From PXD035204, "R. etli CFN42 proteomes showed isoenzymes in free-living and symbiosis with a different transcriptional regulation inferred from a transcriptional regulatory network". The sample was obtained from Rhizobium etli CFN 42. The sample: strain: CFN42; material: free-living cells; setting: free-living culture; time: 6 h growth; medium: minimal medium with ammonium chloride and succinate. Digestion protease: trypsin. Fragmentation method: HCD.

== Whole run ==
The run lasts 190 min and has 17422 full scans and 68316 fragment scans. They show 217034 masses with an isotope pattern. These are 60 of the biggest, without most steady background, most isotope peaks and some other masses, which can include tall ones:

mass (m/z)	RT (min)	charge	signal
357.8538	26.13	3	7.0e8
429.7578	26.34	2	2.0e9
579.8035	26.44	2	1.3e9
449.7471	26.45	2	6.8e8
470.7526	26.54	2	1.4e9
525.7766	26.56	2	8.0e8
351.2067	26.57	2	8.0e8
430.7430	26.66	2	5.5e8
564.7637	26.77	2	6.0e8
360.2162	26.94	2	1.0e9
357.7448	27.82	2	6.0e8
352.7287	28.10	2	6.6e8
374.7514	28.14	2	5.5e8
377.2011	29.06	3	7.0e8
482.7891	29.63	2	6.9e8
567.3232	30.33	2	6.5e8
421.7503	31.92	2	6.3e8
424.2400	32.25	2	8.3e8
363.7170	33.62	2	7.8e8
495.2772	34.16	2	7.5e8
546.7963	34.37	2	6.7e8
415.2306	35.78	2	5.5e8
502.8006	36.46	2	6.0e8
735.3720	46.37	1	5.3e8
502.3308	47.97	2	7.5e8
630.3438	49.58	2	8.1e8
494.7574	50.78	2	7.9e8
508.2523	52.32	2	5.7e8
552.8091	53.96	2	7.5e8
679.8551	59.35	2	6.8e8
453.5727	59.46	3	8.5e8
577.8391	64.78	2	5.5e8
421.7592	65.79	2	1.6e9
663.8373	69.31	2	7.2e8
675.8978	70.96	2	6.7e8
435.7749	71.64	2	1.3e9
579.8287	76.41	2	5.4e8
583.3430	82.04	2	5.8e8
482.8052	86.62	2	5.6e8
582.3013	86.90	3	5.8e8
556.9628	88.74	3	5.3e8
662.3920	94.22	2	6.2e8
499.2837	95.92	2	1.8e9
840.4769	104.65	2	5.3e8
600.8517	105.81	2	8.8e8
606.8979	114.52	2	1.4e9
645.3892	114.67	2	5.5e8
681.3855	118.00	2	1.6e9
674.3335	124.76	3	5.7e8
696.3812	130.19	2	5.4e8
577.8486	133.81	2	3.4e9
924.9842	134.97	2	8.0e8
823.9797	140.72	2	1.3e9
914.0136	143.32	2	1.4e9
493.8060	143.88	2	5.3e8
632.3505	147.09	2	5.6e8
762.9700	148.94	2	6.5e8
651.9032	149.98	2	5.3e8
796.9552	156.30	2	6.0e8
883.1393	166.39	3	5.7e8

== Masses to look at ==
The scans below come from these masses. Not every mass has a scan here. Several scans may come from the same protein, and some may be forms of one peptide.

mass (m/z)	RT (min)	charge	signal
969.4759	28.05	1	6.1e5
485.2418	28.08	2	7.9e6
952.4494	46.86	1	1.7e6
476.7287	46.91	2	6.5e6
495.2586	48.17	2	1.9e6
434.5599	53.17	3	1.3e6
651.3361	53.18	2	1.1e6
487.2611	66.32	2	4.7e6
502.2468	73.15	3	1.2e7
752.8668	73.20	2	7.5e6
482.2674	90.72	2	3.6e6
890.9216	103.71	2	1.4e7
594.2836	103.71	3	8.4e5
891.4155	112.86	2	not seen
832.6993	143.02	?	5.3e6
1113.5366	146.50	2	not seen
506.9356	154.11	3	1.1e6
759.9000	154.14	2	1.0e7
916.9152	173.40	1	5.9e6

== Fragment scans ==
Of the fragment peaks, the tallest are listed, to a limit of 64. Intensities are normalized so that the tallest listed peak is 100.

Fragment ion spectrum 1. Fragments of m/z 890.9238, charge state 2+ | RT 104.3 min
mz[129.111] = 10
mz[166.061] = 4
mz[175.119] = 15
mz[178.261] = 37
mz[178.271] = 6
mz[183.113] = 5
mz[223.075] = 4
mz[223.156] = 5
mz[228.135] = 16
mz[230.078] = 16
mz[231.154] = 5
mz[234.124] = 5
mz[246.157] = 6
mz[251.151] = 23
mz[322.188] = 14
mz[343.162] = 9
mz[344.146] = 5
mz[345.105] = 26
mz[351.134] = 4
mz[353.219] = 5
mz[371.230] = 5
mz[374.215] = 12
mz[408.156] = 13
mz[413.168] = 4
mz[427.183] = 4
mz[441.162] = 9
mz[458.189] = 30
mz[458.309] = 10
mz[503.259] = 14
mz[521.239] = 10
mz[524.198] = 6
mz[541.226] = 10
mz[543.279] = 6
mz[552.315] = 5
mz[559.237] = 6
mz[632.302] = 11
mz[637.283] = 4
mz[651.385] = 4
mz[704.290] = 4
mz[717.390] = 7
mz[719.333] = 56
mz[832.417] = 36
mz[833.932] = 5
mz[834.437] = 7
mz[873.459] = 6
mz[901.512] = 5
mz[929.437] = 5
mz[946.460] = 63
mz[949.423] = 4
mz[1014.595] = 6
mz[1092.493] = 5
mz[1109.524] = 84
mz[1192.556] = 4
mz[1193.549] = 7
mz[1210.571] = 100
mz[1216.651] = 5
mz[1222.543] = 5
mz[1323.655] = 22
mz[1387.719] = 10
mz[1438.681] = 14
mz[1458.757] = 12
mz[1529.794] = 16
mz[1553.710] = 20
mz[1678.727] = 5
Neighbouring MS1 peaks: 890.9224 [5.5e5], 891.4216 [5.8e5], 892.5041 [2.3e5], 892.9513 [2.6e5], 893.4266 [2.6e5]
Fragment ions: 175.12: y_1, 228.14: b_2, 230.08: ND internal, 246.16: y_2, 343.16: b_3, 344.15: DDL internal, 345.11: NDD internal, 374.22: y_3, 441.16: b_4-NH3, 458.19: b_4, 503.26: y_4, 632.30: y_5, 719.33: y_6, 832.42: y_7, 929.44: y_8-NH3, 946.46: y_8, 949.42: b_8, 1092.49: y_9-NH3, 1109.52: y_9, 1192.56: y_10-H2O, 1193.55: y_10-NH3, 1210.57: y_10, 1323.66: y_11, 1438.68: y_12, 1553.71: y_13
Peptide: INDDLTYNLSEEQAR (0.99)
Source protein: DNA gyrase subunit A (gyrA, Q2K8E2)

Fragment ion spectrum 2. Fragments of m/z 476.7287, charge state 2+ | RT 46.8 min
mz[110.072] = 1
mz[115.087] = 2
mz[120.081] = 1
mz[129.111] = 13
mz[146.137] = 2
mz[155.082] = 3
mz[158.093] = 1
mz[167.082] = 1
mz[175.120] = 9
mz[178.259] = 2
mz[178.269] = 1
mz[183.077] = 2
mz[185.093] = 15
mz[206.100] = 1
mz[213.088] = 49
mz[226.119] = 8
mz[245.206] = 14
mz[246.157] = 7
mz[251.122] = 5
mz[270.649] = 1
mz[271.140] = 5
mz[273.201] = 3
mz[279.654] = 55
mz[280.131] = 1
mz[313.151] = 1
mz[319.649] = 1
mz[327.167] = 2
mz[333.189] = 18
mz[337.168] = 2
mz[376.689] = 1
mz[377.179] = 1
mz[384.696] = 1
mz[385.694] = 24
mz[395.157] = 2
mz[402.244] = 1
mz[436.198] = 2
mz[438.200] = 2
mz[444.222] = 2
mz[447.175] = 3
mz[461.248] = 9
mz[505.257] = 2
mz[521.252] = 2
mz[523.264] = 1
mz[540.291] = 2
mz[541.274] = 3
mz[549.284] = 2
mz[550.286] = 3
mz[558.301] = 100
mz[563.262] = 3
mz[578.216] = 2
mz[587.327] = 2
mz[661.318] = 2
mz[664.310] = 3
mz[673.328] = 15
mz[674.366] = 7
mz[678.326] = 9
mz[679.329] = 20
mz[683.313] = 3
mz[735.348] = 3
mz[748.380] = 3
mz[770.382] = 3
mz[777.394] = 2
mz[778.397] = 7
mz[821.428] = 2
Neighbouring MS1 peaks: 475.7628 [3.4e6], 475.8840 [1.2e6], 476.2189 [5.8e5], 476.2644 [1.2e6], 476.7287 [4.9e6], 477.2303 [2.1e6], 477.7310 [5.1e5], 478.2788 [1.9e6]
Fragment ions: 155.08: a_2, 158.09: y_1-NH3, 175.12: y_1, 183.08: b_2, 185.09: PD-CO internal, 213.09: PD internal, 226.12: PQ internal, 246.16: y_2, 270.65: y_5-H2O++, 271.14: y_5-NH3++, 279.65: y_5++, 280.13: b_3, 313.15: PQS internal, 333.19: y_3, 337.17: y_6++, 376.69: y_7-H2O++, 377.18: y_7-NH3++, 385.69: y_7++, 395.16: b_4, 438.20: PDPQ internal, 444.22: y_4-NH3, 461.25: y_4, 540.29: y_5-H2O, 541.27: y_5-NH3, 558.30: y_5, 673.33: y_6, 770.38: y_7
Peptide: [Gln->pyro-Glu]-QAPDPQSAR (0.99)
Source protein: DNA gyrase subunit A (gyrA, Q2K8E2)

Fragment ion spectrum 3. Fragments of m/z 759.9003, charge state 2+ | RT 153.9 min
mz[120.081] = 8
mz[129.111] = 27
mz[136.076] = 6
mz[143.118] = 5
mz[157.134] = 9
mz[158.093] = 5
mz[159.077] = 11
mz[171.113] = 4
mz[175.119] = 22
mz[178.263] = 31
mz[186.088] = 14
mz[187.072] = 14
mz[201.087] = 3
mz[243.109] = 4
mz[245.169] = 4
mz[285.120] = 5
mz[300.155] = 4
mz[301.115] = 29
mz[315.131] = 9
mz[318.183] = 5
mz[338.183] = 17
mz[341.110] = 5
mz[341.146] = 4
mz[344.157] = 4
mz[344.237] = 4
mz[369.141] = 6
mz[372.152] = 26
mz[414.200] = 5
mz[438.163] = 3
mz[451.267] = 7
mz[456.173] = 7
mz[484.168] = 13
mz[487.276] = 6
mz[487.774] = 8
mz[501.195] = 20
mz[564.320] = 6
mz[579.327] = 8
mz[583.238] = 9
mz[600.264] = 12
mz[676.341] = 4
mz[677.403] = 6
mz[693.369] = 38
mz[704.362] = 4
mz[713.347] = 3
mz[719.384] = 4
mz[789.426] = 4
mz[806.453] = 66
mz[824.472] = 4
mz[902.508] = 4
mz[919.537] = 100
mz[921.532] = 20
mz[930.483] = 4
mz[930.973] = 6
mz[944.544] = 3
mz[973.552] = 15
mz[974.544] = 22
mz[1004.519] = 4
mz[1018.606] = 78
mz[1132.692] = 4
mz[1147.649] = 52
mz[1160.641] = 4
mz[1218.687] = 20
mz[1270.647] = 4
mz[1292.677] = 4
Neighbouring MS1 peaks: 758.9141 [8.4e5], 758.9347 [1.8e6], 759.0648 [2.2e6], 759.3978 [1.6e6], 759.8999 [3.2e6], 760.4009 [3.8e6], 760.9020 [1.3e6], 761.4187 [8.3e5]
Fragment ions: 136.08: Y immonium, 158.09: y_1-NH3, 159.08: a_2, 175.12: y_1, 186.09: AN internal, 187.07: b_2, 201.09: AE internal, 243.11: NQ internal, 300.16: AEV internal, 301.12: b_3, 315.13: NAE internal, 338.18: y_2, 344.16: a_4, 372.15: b_4, 414.20: NAEV internal, 451.27: y_3, 484.17: b_5-NH3, 501.20: b_5, 579.33: y_4, 583.24: b_6-NH3, 600.26: b_6, 676.34: y_5-NH3, 693.37: y_5, 713.35: b_7, 789.43: y_6-NH3, 806.45: y_6, 902.51: y_7-NH3, 919.54: y_7, 1018.61: y_8, 1147.65: y_9, 1218.69: y_10
Peptide: DANAEVILNQLYR (0.99)
Source protein: DNA gyrase subunit A (gyrA, Q2K8E2)

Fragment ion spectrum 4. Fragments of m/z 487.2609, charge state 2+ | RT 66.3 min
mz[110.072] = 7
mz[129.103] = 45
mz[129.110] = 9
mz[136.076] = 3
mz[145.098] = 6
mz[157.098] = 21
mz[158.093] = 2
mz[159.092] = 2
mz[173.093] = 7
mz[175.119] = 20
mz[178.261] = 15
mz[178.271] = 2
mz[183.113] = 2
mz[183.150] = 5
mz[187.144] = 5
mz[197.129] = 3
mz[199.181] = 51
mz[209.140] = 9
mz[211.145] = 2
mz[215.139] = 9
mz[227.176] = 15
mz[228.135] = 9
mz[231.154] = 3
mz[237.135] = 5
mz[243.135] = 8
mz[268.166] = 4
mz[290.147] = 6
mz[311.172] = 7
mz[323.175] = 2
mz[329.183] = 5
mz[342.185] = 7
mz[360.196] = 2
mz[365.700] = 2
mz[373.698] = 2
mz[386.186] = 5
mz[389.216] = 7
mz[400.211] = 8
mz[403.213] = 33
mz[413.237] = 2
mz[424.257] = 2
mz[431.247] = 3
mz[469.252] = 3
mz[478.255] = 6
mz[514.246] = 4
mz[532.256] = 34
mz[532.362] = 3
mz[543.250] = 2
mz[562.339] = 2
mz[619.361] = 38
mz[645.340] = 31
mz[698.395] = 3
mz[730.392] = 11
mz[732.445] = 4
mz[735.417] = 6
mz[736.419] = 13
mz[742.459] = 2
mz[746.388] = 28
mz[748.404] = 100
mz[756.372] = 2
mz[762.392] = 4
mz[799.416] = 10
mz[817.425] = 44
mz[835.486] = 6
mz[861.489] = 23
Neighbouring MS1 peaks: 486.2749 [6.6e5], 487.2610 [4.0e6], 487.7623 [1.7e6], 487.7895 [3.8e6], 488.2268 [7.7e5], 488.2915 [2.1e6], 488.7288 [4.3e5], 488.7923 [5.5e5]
Fragment ions: 129.10: a_2, 145.10: AT-CO internal, 157.10: b_2, 158.09: y_1-NH3, 173.09: AT internal, 175.12: y_1, 187.14: TI-CO internal, 197.13: TI-H2O internal, 215.14: TI internal, 228.14: b_3, 243.14: IE internal, 311.17: b_4-H2O, 323.18: y_5++, 329.18: b_4, 373.70: y_6++, 386.19: y_3-NH3, 400.21: y_7-H2O++, 403.21: y_3, 424.26: b_5-H2O, 478.26: p-H2O++, 514.25: y_4-H2O, 532.26: y_4, 645.34: y_5, 746.39: y_6, 817.43: y_7
Peptide: GVATIEPMR (0.99)
Source protein: DNA gyrase subunit A (gyrA, Q2K8E2)

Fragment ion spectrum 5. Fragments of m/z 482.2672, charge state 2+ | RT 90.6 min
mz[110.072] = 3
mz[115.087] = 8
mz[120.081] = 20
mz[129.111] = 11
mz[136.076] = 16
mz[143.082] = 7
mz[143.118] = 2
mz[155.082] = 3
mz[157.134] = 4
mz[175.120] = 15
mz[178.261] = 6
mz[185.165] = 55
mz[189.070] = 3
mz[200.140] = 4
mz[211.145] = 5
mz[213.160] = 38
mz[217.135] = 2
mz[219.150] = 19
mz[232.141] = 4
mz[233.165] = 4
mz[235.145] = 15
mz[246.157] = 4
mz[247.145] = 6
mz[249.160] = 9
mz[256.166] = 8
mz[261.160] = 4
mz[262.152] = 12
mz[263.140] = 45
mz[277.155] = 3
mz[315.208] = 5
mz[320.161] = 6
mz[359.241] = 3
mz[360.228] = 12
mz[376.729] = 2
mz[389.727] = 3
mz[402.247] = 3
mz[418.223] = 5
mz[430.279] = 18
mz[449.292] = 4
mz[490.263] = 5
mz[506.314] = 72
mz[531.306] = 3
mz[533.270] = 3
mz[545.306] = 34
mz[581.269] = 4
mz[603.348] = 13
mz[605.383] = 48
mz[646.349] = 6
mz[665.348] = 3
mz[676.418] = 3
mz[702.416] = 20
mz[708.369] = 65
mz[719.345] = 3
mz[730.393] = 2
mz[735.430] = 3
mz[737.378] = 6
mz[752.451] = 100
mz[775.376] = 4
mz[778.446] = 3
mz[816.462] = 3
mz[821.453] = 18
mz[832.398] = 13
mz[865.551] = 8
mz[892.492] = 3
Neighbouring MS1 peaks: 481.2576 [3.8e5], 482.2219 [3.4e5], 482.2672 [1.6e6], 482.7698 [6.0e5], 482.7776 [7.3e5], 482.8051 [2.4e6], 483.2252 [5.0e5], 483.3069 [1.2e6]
Fragment ions: 115.09: a_2, 136.08: Y immonium, 143.08: b_2, 175.12: y_1, 246.16: y_2, 256.17: b_3, 359.24: y_3, 430.28: y_4, 545.31: y_5, 708.37: y_6, 821.45: y_7, 892.49: y_8
Peptide: AAIYDALAR (0.99)
Source protein: DNA gyrase subunit A (gyrA, Q2K8E2)

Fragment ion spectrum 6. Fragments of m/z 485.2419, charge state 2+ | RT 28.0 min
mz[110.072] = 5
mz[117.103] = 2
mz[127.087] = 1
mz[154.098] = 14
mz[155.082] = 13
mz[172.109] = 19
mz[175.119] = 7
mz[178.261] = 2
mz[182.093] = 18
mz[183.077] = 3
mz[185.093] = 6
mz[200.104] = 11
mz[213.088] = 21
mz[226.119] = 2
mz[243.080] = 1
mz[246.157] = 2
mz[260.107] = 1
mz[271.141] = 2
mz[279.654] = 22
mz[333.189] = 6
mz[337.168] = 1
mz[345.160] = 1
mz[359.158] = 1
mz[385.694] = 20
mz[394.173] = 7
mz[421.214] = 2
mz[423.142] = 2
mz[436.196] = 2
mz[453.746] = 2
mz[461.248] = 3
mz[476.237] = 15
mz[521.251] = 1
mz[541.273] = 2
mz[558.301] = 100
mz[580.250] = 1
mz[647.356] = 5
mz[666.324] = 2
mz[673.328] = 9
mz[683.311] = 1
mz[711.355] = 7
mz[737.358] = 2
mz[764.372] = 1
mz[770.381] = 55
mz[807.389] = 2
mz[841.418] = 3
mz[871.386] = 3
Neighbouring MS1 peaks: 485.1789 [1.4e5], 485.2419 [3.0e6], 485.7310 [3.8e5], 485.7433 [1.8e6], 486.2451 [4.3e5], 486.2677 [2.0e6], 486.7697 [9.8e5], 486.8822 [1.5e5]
Against scan 2, this peptide measures about 17.03 Da heavier. Recurring here: scan 2's y_3, y_4, y_5, y_5++, y_6, y_6++, y_7 and y_7++. Shifted by that mass: that scan's b_2 to 200.10.
Fragment ions: 172.11: a_2, 175.12: y_1, 182.09: b_2-H2O, 183.08: b_2-NH3, 185.09: PD-CO internal, 200.10: b_2, 213.09: PD internal, 226.12: PQ internal, 246.16: y_2, 271.14: y_5-NH3++, 279.65: y_5++, 333.19: y_3, 337.17: y_6++, 385.69: y_7++, 394.17: b_4-H2O, 421.21: y_8++, 461.25: y_4, 476.24: p-H2O++, 541.27: y_5-NH3, 558.30: y_5, 673.33: y_6, 770.38: y_7, 841.42: y_8
Peptide: QAPDPQSAR (0.99)
Source protein: DNA gyrase subunit A (gyrA, Q2K8E2)

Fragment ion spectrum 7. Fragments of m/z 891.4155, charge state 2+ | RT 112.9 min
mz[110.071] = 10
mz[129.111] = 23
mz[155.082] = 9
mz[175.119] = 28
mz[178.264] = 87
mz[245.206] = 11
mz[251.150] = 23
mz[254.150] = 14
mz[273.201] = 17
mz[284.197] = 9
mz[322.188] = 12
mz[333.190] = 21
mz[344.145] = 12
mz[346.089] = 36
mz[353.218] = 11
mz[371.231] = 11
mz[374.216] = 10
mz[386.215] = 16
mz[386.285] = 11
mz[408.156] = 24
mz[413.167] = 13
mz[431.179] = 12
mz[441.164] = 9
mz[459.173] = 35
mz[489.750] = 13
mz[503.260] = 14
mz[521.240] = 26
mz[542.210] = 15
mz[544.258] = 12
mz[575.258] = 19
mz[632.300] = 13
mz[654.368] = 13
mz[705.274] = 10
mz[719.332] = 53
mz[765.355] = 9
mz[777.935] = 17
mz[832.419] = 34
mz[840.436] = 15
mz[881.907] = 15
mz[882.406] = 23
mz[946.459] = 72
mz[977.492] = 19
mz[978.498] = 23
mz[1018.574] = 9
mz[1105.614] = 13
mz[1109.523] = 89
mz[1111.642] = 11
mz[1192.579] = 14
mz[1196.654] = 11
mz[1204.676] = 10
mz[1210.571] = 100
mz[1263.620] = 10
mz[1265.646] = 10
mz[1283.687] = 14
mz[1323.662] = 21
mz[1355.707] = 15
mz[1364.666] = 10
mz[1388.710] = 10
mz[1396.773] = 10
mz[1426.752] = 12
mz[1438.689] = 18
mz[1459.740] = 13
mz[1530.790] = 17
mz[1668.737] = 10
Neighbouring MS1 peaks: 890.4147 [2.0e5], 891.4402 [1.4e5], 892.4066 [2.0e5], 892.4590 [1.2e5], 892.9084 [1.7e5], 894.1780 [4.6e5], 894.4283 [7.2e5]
Compared with scan 1, the neutral mass is about 0.98 Da heavier. Shared peaks include scan 1's y_5, y_6, y_7, y_8, y_9, y_10, y_11 and y_12. Shifted by that mass: scan 1's b_3 to 344.15, b_4 to 459.17.
Fragment ions: 175.12: y_1, 344.15: b_3, 346.09: N[Deamidated]DD internal, 374.22: y_3, 431.18: a_4, 441.16: b_4-H2O, 459.17: b_4, 503.26: y_4, 632.30: y_5, 719.33: y_6, 832.42: y_7, 882.41: p-H2O++, 946.46: y_8, 1109.52: y_9, 1210.57: y_10, 1323.66: y_11, 1438.69: y_12, 1668.74: y_14
Peptide: IN[Deamidated]DDLTYNLSEEQAR (0.98)
Source protein: DNA gyrase subunit A (gyrA, Q2K8E2)

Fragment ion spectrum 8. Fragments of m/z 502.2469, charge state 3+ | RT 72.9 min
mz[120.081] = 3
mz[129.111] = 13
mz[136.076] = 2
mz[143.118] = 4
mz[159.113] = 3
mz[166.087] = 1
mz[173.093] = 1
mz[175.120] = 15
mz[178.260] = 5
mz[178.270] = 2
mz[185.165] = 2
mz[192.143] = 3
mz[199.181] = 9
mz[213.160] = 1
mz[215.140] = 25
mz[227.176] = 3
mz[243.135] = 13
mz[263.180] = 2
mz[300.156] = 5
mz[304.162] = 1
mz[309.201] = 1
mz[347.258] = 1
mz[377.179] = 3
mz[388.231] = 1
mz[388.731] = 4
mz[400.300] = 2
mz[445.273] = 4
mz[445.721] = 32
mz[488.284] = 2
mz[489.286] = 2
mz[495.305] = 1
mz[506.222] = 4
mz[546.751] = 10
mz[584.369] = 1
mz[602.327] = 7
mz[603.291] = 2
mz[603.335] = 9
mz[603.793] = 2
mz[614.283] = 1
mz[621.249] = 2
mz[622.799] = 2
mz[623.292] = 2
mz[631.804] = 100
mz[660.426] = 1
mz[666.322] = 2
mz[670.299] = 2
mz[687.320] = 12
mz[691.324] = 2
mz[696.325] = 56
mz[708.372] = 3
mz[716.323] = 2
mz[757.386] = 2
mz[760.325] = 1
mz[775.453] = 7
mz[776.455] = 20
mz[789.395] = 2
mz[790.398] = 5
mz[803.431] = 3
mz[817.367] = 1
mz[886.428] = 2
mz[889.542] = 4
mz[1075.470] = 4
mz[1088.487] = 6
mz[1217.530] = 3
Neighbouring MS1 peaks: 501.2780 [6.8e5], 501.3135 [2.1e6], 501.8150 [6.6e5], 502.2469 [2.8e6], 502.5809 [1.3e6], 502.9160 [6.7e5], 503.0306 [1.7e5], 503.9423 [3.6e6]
Fragment ions: 175.12: y_1, 215.14: a_2, 243.14: b_2, 300.16: b_3, 377.18: y_3, 445.72: y_7++, 506.22: y_4, 546.75: y_9++, 603.29: y_10++, 603.79: y_10++ 13C, 621.25: y_5, 622.80: y_11-H2O++, 623.29: y_11-NH3++, 631.80: y_11++, 687.32: y_12-H2O++, 696.33: y_12++, 760.33: y_6-NH3, 1075.47: y_9-NH3
Peptide: IEGISDLRDESDR (0.99)
Source protein: DNA gyrase subunit A (gyrA, Q2K8E2)

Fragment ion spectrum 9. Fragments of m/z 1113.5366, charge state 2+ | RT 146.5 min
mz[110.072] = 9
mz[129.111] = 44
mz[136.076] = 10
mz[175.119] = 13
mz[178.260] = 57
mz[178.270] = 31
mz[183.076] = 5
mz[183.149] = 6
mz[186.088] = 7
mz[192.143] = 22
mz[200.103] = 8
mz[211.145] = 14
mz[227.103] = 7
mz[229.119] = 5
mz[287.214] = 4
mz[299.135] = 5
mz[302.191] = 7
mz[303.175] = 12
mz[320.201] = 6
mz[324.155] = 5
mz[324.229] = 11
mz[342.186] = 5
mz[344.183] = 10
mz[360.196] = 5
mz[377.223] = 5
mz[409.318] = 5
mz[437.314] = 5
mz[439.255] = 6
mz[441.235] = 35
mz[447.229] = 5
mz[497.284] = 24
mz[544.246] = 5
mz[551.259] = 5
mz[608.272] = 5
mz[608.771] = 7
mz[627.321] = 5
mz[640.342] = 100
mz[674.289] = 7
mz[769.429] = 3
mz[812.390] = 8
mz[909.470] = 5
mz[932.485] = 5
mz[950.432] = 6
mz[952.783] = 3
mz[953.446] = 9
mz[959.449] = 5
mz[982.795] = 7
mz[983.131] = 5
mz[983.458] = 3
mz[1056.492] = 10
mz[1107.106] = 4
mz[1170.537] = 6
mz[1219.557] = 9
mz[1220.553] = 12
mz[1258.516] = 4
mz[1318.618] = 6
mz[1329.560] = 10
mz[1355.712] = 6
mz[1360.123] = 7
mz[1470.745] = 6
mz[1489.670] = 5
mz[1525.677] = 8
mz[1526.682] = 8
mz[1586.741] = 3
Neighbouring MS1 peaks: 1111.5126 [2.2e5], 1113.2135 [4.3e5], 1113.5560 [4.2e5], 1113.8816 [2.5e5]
Fragment ions: 175.12: y_1, 183.15: a_2, 211.15: b_2, 324.23: b_3, 409.32: a_4, 437.31: b_4, 439.26: PLID internal, 640.34: y_6, 812.39: y_8, 909.47: b_9, 1170.54: y_12, 1489.67: y_15, 1586.74: b_16
Peptide: LPLIDGQGN[Deamidated]FGSVDGDPPAAER (0.85)
Source protein: DNA gyrase subunit A (gyrA, Q2K8E2)

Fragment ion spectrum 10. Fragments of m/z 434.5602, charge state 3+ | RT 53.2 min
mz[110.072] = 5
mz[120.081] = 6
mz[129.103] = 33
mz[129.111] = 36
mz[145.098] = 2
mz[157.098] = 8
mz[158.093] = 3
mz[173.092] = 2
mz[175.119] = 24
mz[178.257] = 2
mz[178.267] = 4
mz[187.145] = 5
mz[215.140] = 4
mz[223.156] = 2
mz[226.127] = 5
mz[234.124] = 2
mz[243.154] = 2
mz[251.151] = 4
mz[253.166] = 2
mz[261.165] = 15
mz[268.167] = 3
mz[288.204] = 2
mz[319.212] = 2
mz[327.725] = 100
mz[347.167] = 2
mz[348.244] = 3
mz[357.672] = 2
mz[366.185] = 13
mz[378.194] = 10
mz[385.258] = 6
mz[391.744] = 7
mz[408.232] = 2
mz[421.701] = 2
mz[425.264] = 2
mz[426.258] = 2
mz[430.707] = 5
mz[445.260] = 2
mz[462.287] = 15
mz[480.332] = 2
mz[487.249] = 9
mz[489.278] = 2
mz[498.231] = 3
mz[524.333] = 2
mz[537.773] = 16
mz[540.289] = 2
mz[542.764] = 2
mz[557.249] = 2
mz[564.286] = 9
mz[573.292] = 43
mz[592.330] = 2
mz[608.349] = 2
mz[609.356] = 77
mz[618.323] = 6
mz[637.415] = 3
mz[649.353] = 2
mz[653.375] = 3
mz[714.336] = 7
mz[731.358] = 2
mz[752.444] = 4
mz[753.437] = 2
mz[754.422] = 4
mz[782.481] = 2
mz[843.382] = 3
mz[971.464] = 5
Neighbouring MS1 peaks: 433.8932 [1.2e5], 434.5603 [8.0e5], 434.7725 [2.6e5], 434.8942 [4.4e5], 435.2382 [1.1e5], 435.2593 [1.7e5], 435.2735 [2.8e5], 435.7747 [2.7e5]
Compared with scan 4, the neutral mass is about 328.15 Da heavier. Recurring here: that scan's b_2 and y_1. Shifted by that mass, divided by the ion's charge: scan 4's y_3 to 731.36 (y_6 here), y_5++ to 487.25 (y_8++ here), y_6++ to 537.77 (y_9++ here).
Fragment ions: 129.10: a_2, 157.10: b_2, 158.09: y_1-NH3, 175.12: y_1, 347.17: y_3, 357.67: y_6-NH3++, 366.19: y_6++, 421.70: y_7-H2O++, 430.71: y_7++, 487.25: y_8++, 537.77: y_9++, 557.25: PMRGD internal, 564.29: b_11++, 573.29: y_10++, 714.34: y_6-NH3, 731.36: y_6, 843.38: y_7-NH3
Peptide: GVATIEPMRGDR (0.99)
Source protein: DNA gyrase subunit A (gyrA, Q2K8E2)

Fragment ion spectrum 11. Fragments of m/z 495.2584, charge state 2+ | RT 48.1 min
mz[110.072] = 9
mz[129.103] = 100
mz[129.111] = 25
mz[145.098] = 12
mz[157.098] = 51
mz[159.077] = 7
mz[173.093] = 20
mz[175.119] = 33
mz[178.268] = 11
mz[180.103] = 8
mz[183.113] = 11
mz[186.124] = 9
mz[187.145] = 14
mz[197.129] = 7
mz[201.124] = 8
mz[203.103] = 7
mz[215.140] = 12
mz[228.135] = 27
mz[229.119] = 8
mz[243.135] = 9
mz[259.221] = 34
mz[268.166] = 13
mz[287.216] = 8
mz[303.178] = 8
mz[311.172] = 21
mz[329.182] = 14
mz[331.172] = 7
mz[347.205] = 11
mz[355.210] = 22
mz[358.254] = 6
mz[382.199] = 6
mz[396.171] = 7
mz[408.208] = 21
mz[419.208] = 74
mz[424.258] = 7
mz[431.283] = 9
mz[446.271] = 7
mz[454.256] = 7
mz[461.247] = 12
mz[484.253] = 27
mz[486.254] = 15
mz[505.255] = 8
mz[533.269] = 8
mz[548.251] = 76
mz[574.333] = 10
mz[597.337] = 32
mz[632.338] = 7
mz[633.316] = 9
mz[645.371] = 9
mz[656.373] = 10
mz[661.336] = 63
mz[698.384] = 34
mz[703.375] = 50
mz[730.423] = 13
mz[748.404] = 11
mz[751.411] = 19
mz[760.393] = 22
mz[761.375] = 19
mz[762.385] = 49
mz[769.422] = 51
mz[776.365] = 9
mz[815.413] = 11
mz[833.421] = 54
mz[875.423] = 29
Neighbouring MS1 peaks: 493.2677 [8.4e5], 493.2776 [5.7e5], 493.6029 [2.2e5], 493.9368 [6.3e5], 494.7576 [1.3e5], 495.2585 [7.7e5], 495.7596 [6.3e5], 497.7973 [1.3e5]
Compared with scan 4, this peptide measures about 16.00 Da heavier. Recurring here: scan 4's b_2, b_3, b_4 and y_1. Shifted by that mass, divided by the ion's charge: scan 4's y_3 to 419.21, y_4 to 548.25, y_5 to 661.34, y_5++ to 331.17, y_6 to 762.39.
Fragment ions: 129.10: a_2, 145.10: AT-CO internal, 157.10: b_2, 173.09: AT internal, 175.12: y_1, 187.15: TI-CO internal, 197.13: TI-H2O internal, 215.14: TI internal, 228.14: b_3, 243.14: IE internal, 311.17: b_4-H2O, 329.18: b_4, 331.17: y_5++, 355.21: y_3-CH4SO, 408.21: y_7-H2O++, 419.21: y_3, 424.26: b_5-H2O, 484.25: y_4-CH4SO, 486.25: p-H2O++, 548.25: y_4, 597.34: y_5-CH4SO, 661.34: y_5, 698.38: y_6-CH4SO, 762.39: y_6, 769.42: y_7-CH4SO, 833.42: y_7
Peptide: GVATIEPM[Oxidation]R (0.99)
Source protein: DNA gyrase subunit A (gyrA, Q2K8E2)

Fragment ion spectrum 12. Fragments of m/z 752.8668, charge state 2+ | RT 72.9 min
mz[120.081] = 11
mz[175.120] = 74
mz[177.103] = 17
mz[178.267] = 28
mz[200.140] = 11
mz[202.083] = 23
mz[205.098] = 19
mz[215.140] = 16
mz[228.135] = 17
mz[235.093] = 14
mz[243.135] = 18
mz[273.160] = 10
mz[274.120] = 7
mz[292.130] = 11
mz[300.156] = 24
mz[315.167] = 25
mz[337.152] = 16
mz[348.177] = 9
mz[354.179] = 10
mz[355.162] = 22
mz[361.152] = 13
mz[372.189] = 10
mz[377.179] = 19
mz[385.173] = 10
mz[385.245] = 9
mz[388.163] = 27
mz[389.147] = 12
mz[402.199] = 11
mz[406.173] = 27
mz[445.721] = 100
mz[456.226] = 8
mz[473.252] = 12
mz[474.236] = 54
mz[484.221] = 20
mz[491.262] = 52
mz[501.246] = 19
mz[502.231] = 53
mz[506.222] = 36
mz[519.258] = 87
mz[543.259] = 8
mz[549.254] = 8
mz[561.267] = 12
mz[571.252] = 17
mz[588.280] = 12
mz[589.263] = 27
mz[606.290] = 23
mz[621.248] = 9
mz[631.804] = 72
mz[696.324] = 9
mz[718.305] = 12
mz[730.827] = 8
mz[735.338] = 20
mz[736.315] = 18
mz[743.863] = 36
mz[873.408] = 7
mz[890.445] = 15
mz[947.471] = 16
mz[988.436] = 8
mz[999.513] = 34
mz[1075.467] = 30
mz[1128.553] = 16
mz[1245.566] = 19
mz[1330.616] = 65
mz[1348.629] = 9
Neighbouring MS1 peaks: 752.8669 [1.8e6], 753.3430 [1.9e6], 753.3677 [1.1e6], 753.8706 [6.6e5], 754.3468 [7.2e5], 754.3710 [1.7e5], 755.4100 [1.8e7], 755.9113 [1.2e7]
The same neutral mass as scan 8, at another charge and at about the same time. The peaks in common include scan 8's b_3, y_1, y_3, y_4, y_5, y_7++, y_11++ and y_12++.
Fragment ions: 175.12: y_1, 215.14: a_2, 243.14: b_2, 300.16: b_3, 377.18: y_3, 445.72: y_7++, 506.22: y_4, 621.25: y_5, 631.80: y_11++, 696.32: y_12++, 743.86: p-H2O++, 873.41: y_7-NH3, 988.44: y_8-NH3, 999.51: b_9, 1075.47: y_9-NH3, 1128.55: b_10, 1245.57: y_11-NH3, 1330.62: b_12
Peptide: IEGISDLRDESDR (0.99)
Source protein: DNA gyrase subunit A (gyrA, Q2K8E2)

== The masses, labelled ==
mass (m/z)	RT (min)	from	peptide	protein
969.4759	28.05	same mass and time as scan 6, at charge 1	QAPDPQSAR	gyrA
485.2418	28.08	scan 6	QAPDPQSAR	gyrA
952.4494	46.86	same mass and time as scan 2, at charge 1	[Gln->pyro-Glu]-QAPDPQSAR	gyrA
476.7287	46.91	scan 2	[Gln->pyro-Glu]-QAPDPQSAR	gyrA
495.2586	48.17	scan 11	GVATIEPM[Oxidation]R	gyrA
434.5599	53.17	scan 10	GVATIEPMRGDR	gyrA
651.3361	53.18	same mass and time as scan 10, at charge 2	GVATIEPMRGDR	gyrA
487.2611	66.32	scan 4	GVATIEPMR	gyrA
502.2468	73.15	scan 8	IEGISDLRDESDR	gyrA
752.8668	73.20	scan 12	IEGISDLRDESDR	gyrA
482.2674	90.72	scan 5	AAIYDALAR	gyrA
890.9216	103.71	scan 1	INDDLTYNLSEEQAR	gyrA
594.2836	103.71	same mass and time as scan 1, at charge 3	INDDLTYNLSEEQAR	gyrA
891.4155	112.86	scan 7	IN[Deamidated]DDLTYNLSEEQAR	gyrA
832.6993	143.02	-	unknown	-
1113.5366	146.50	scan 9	LPLIDGQGN[Deamidated]FGSVDGDPPAAER	gyrA
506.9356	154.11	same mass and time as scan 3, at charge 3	DANAEVILNQLYR	gyrA
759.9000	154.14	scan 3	DANAEVILNQLYR	gyrA
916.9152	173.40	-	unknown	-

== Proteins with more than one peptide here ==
- Scans 1, 2, 3, 4, 5, 6, 7, 8, 9, 10, 11 and 12: 8 peptides of DNA gyrase subunit A (gyrA, Q2K8E2). These scans cover residues 58-66, 75-96, 219-230, 260-272, 284-296, 373-381 and 408-422 of its 908 residues.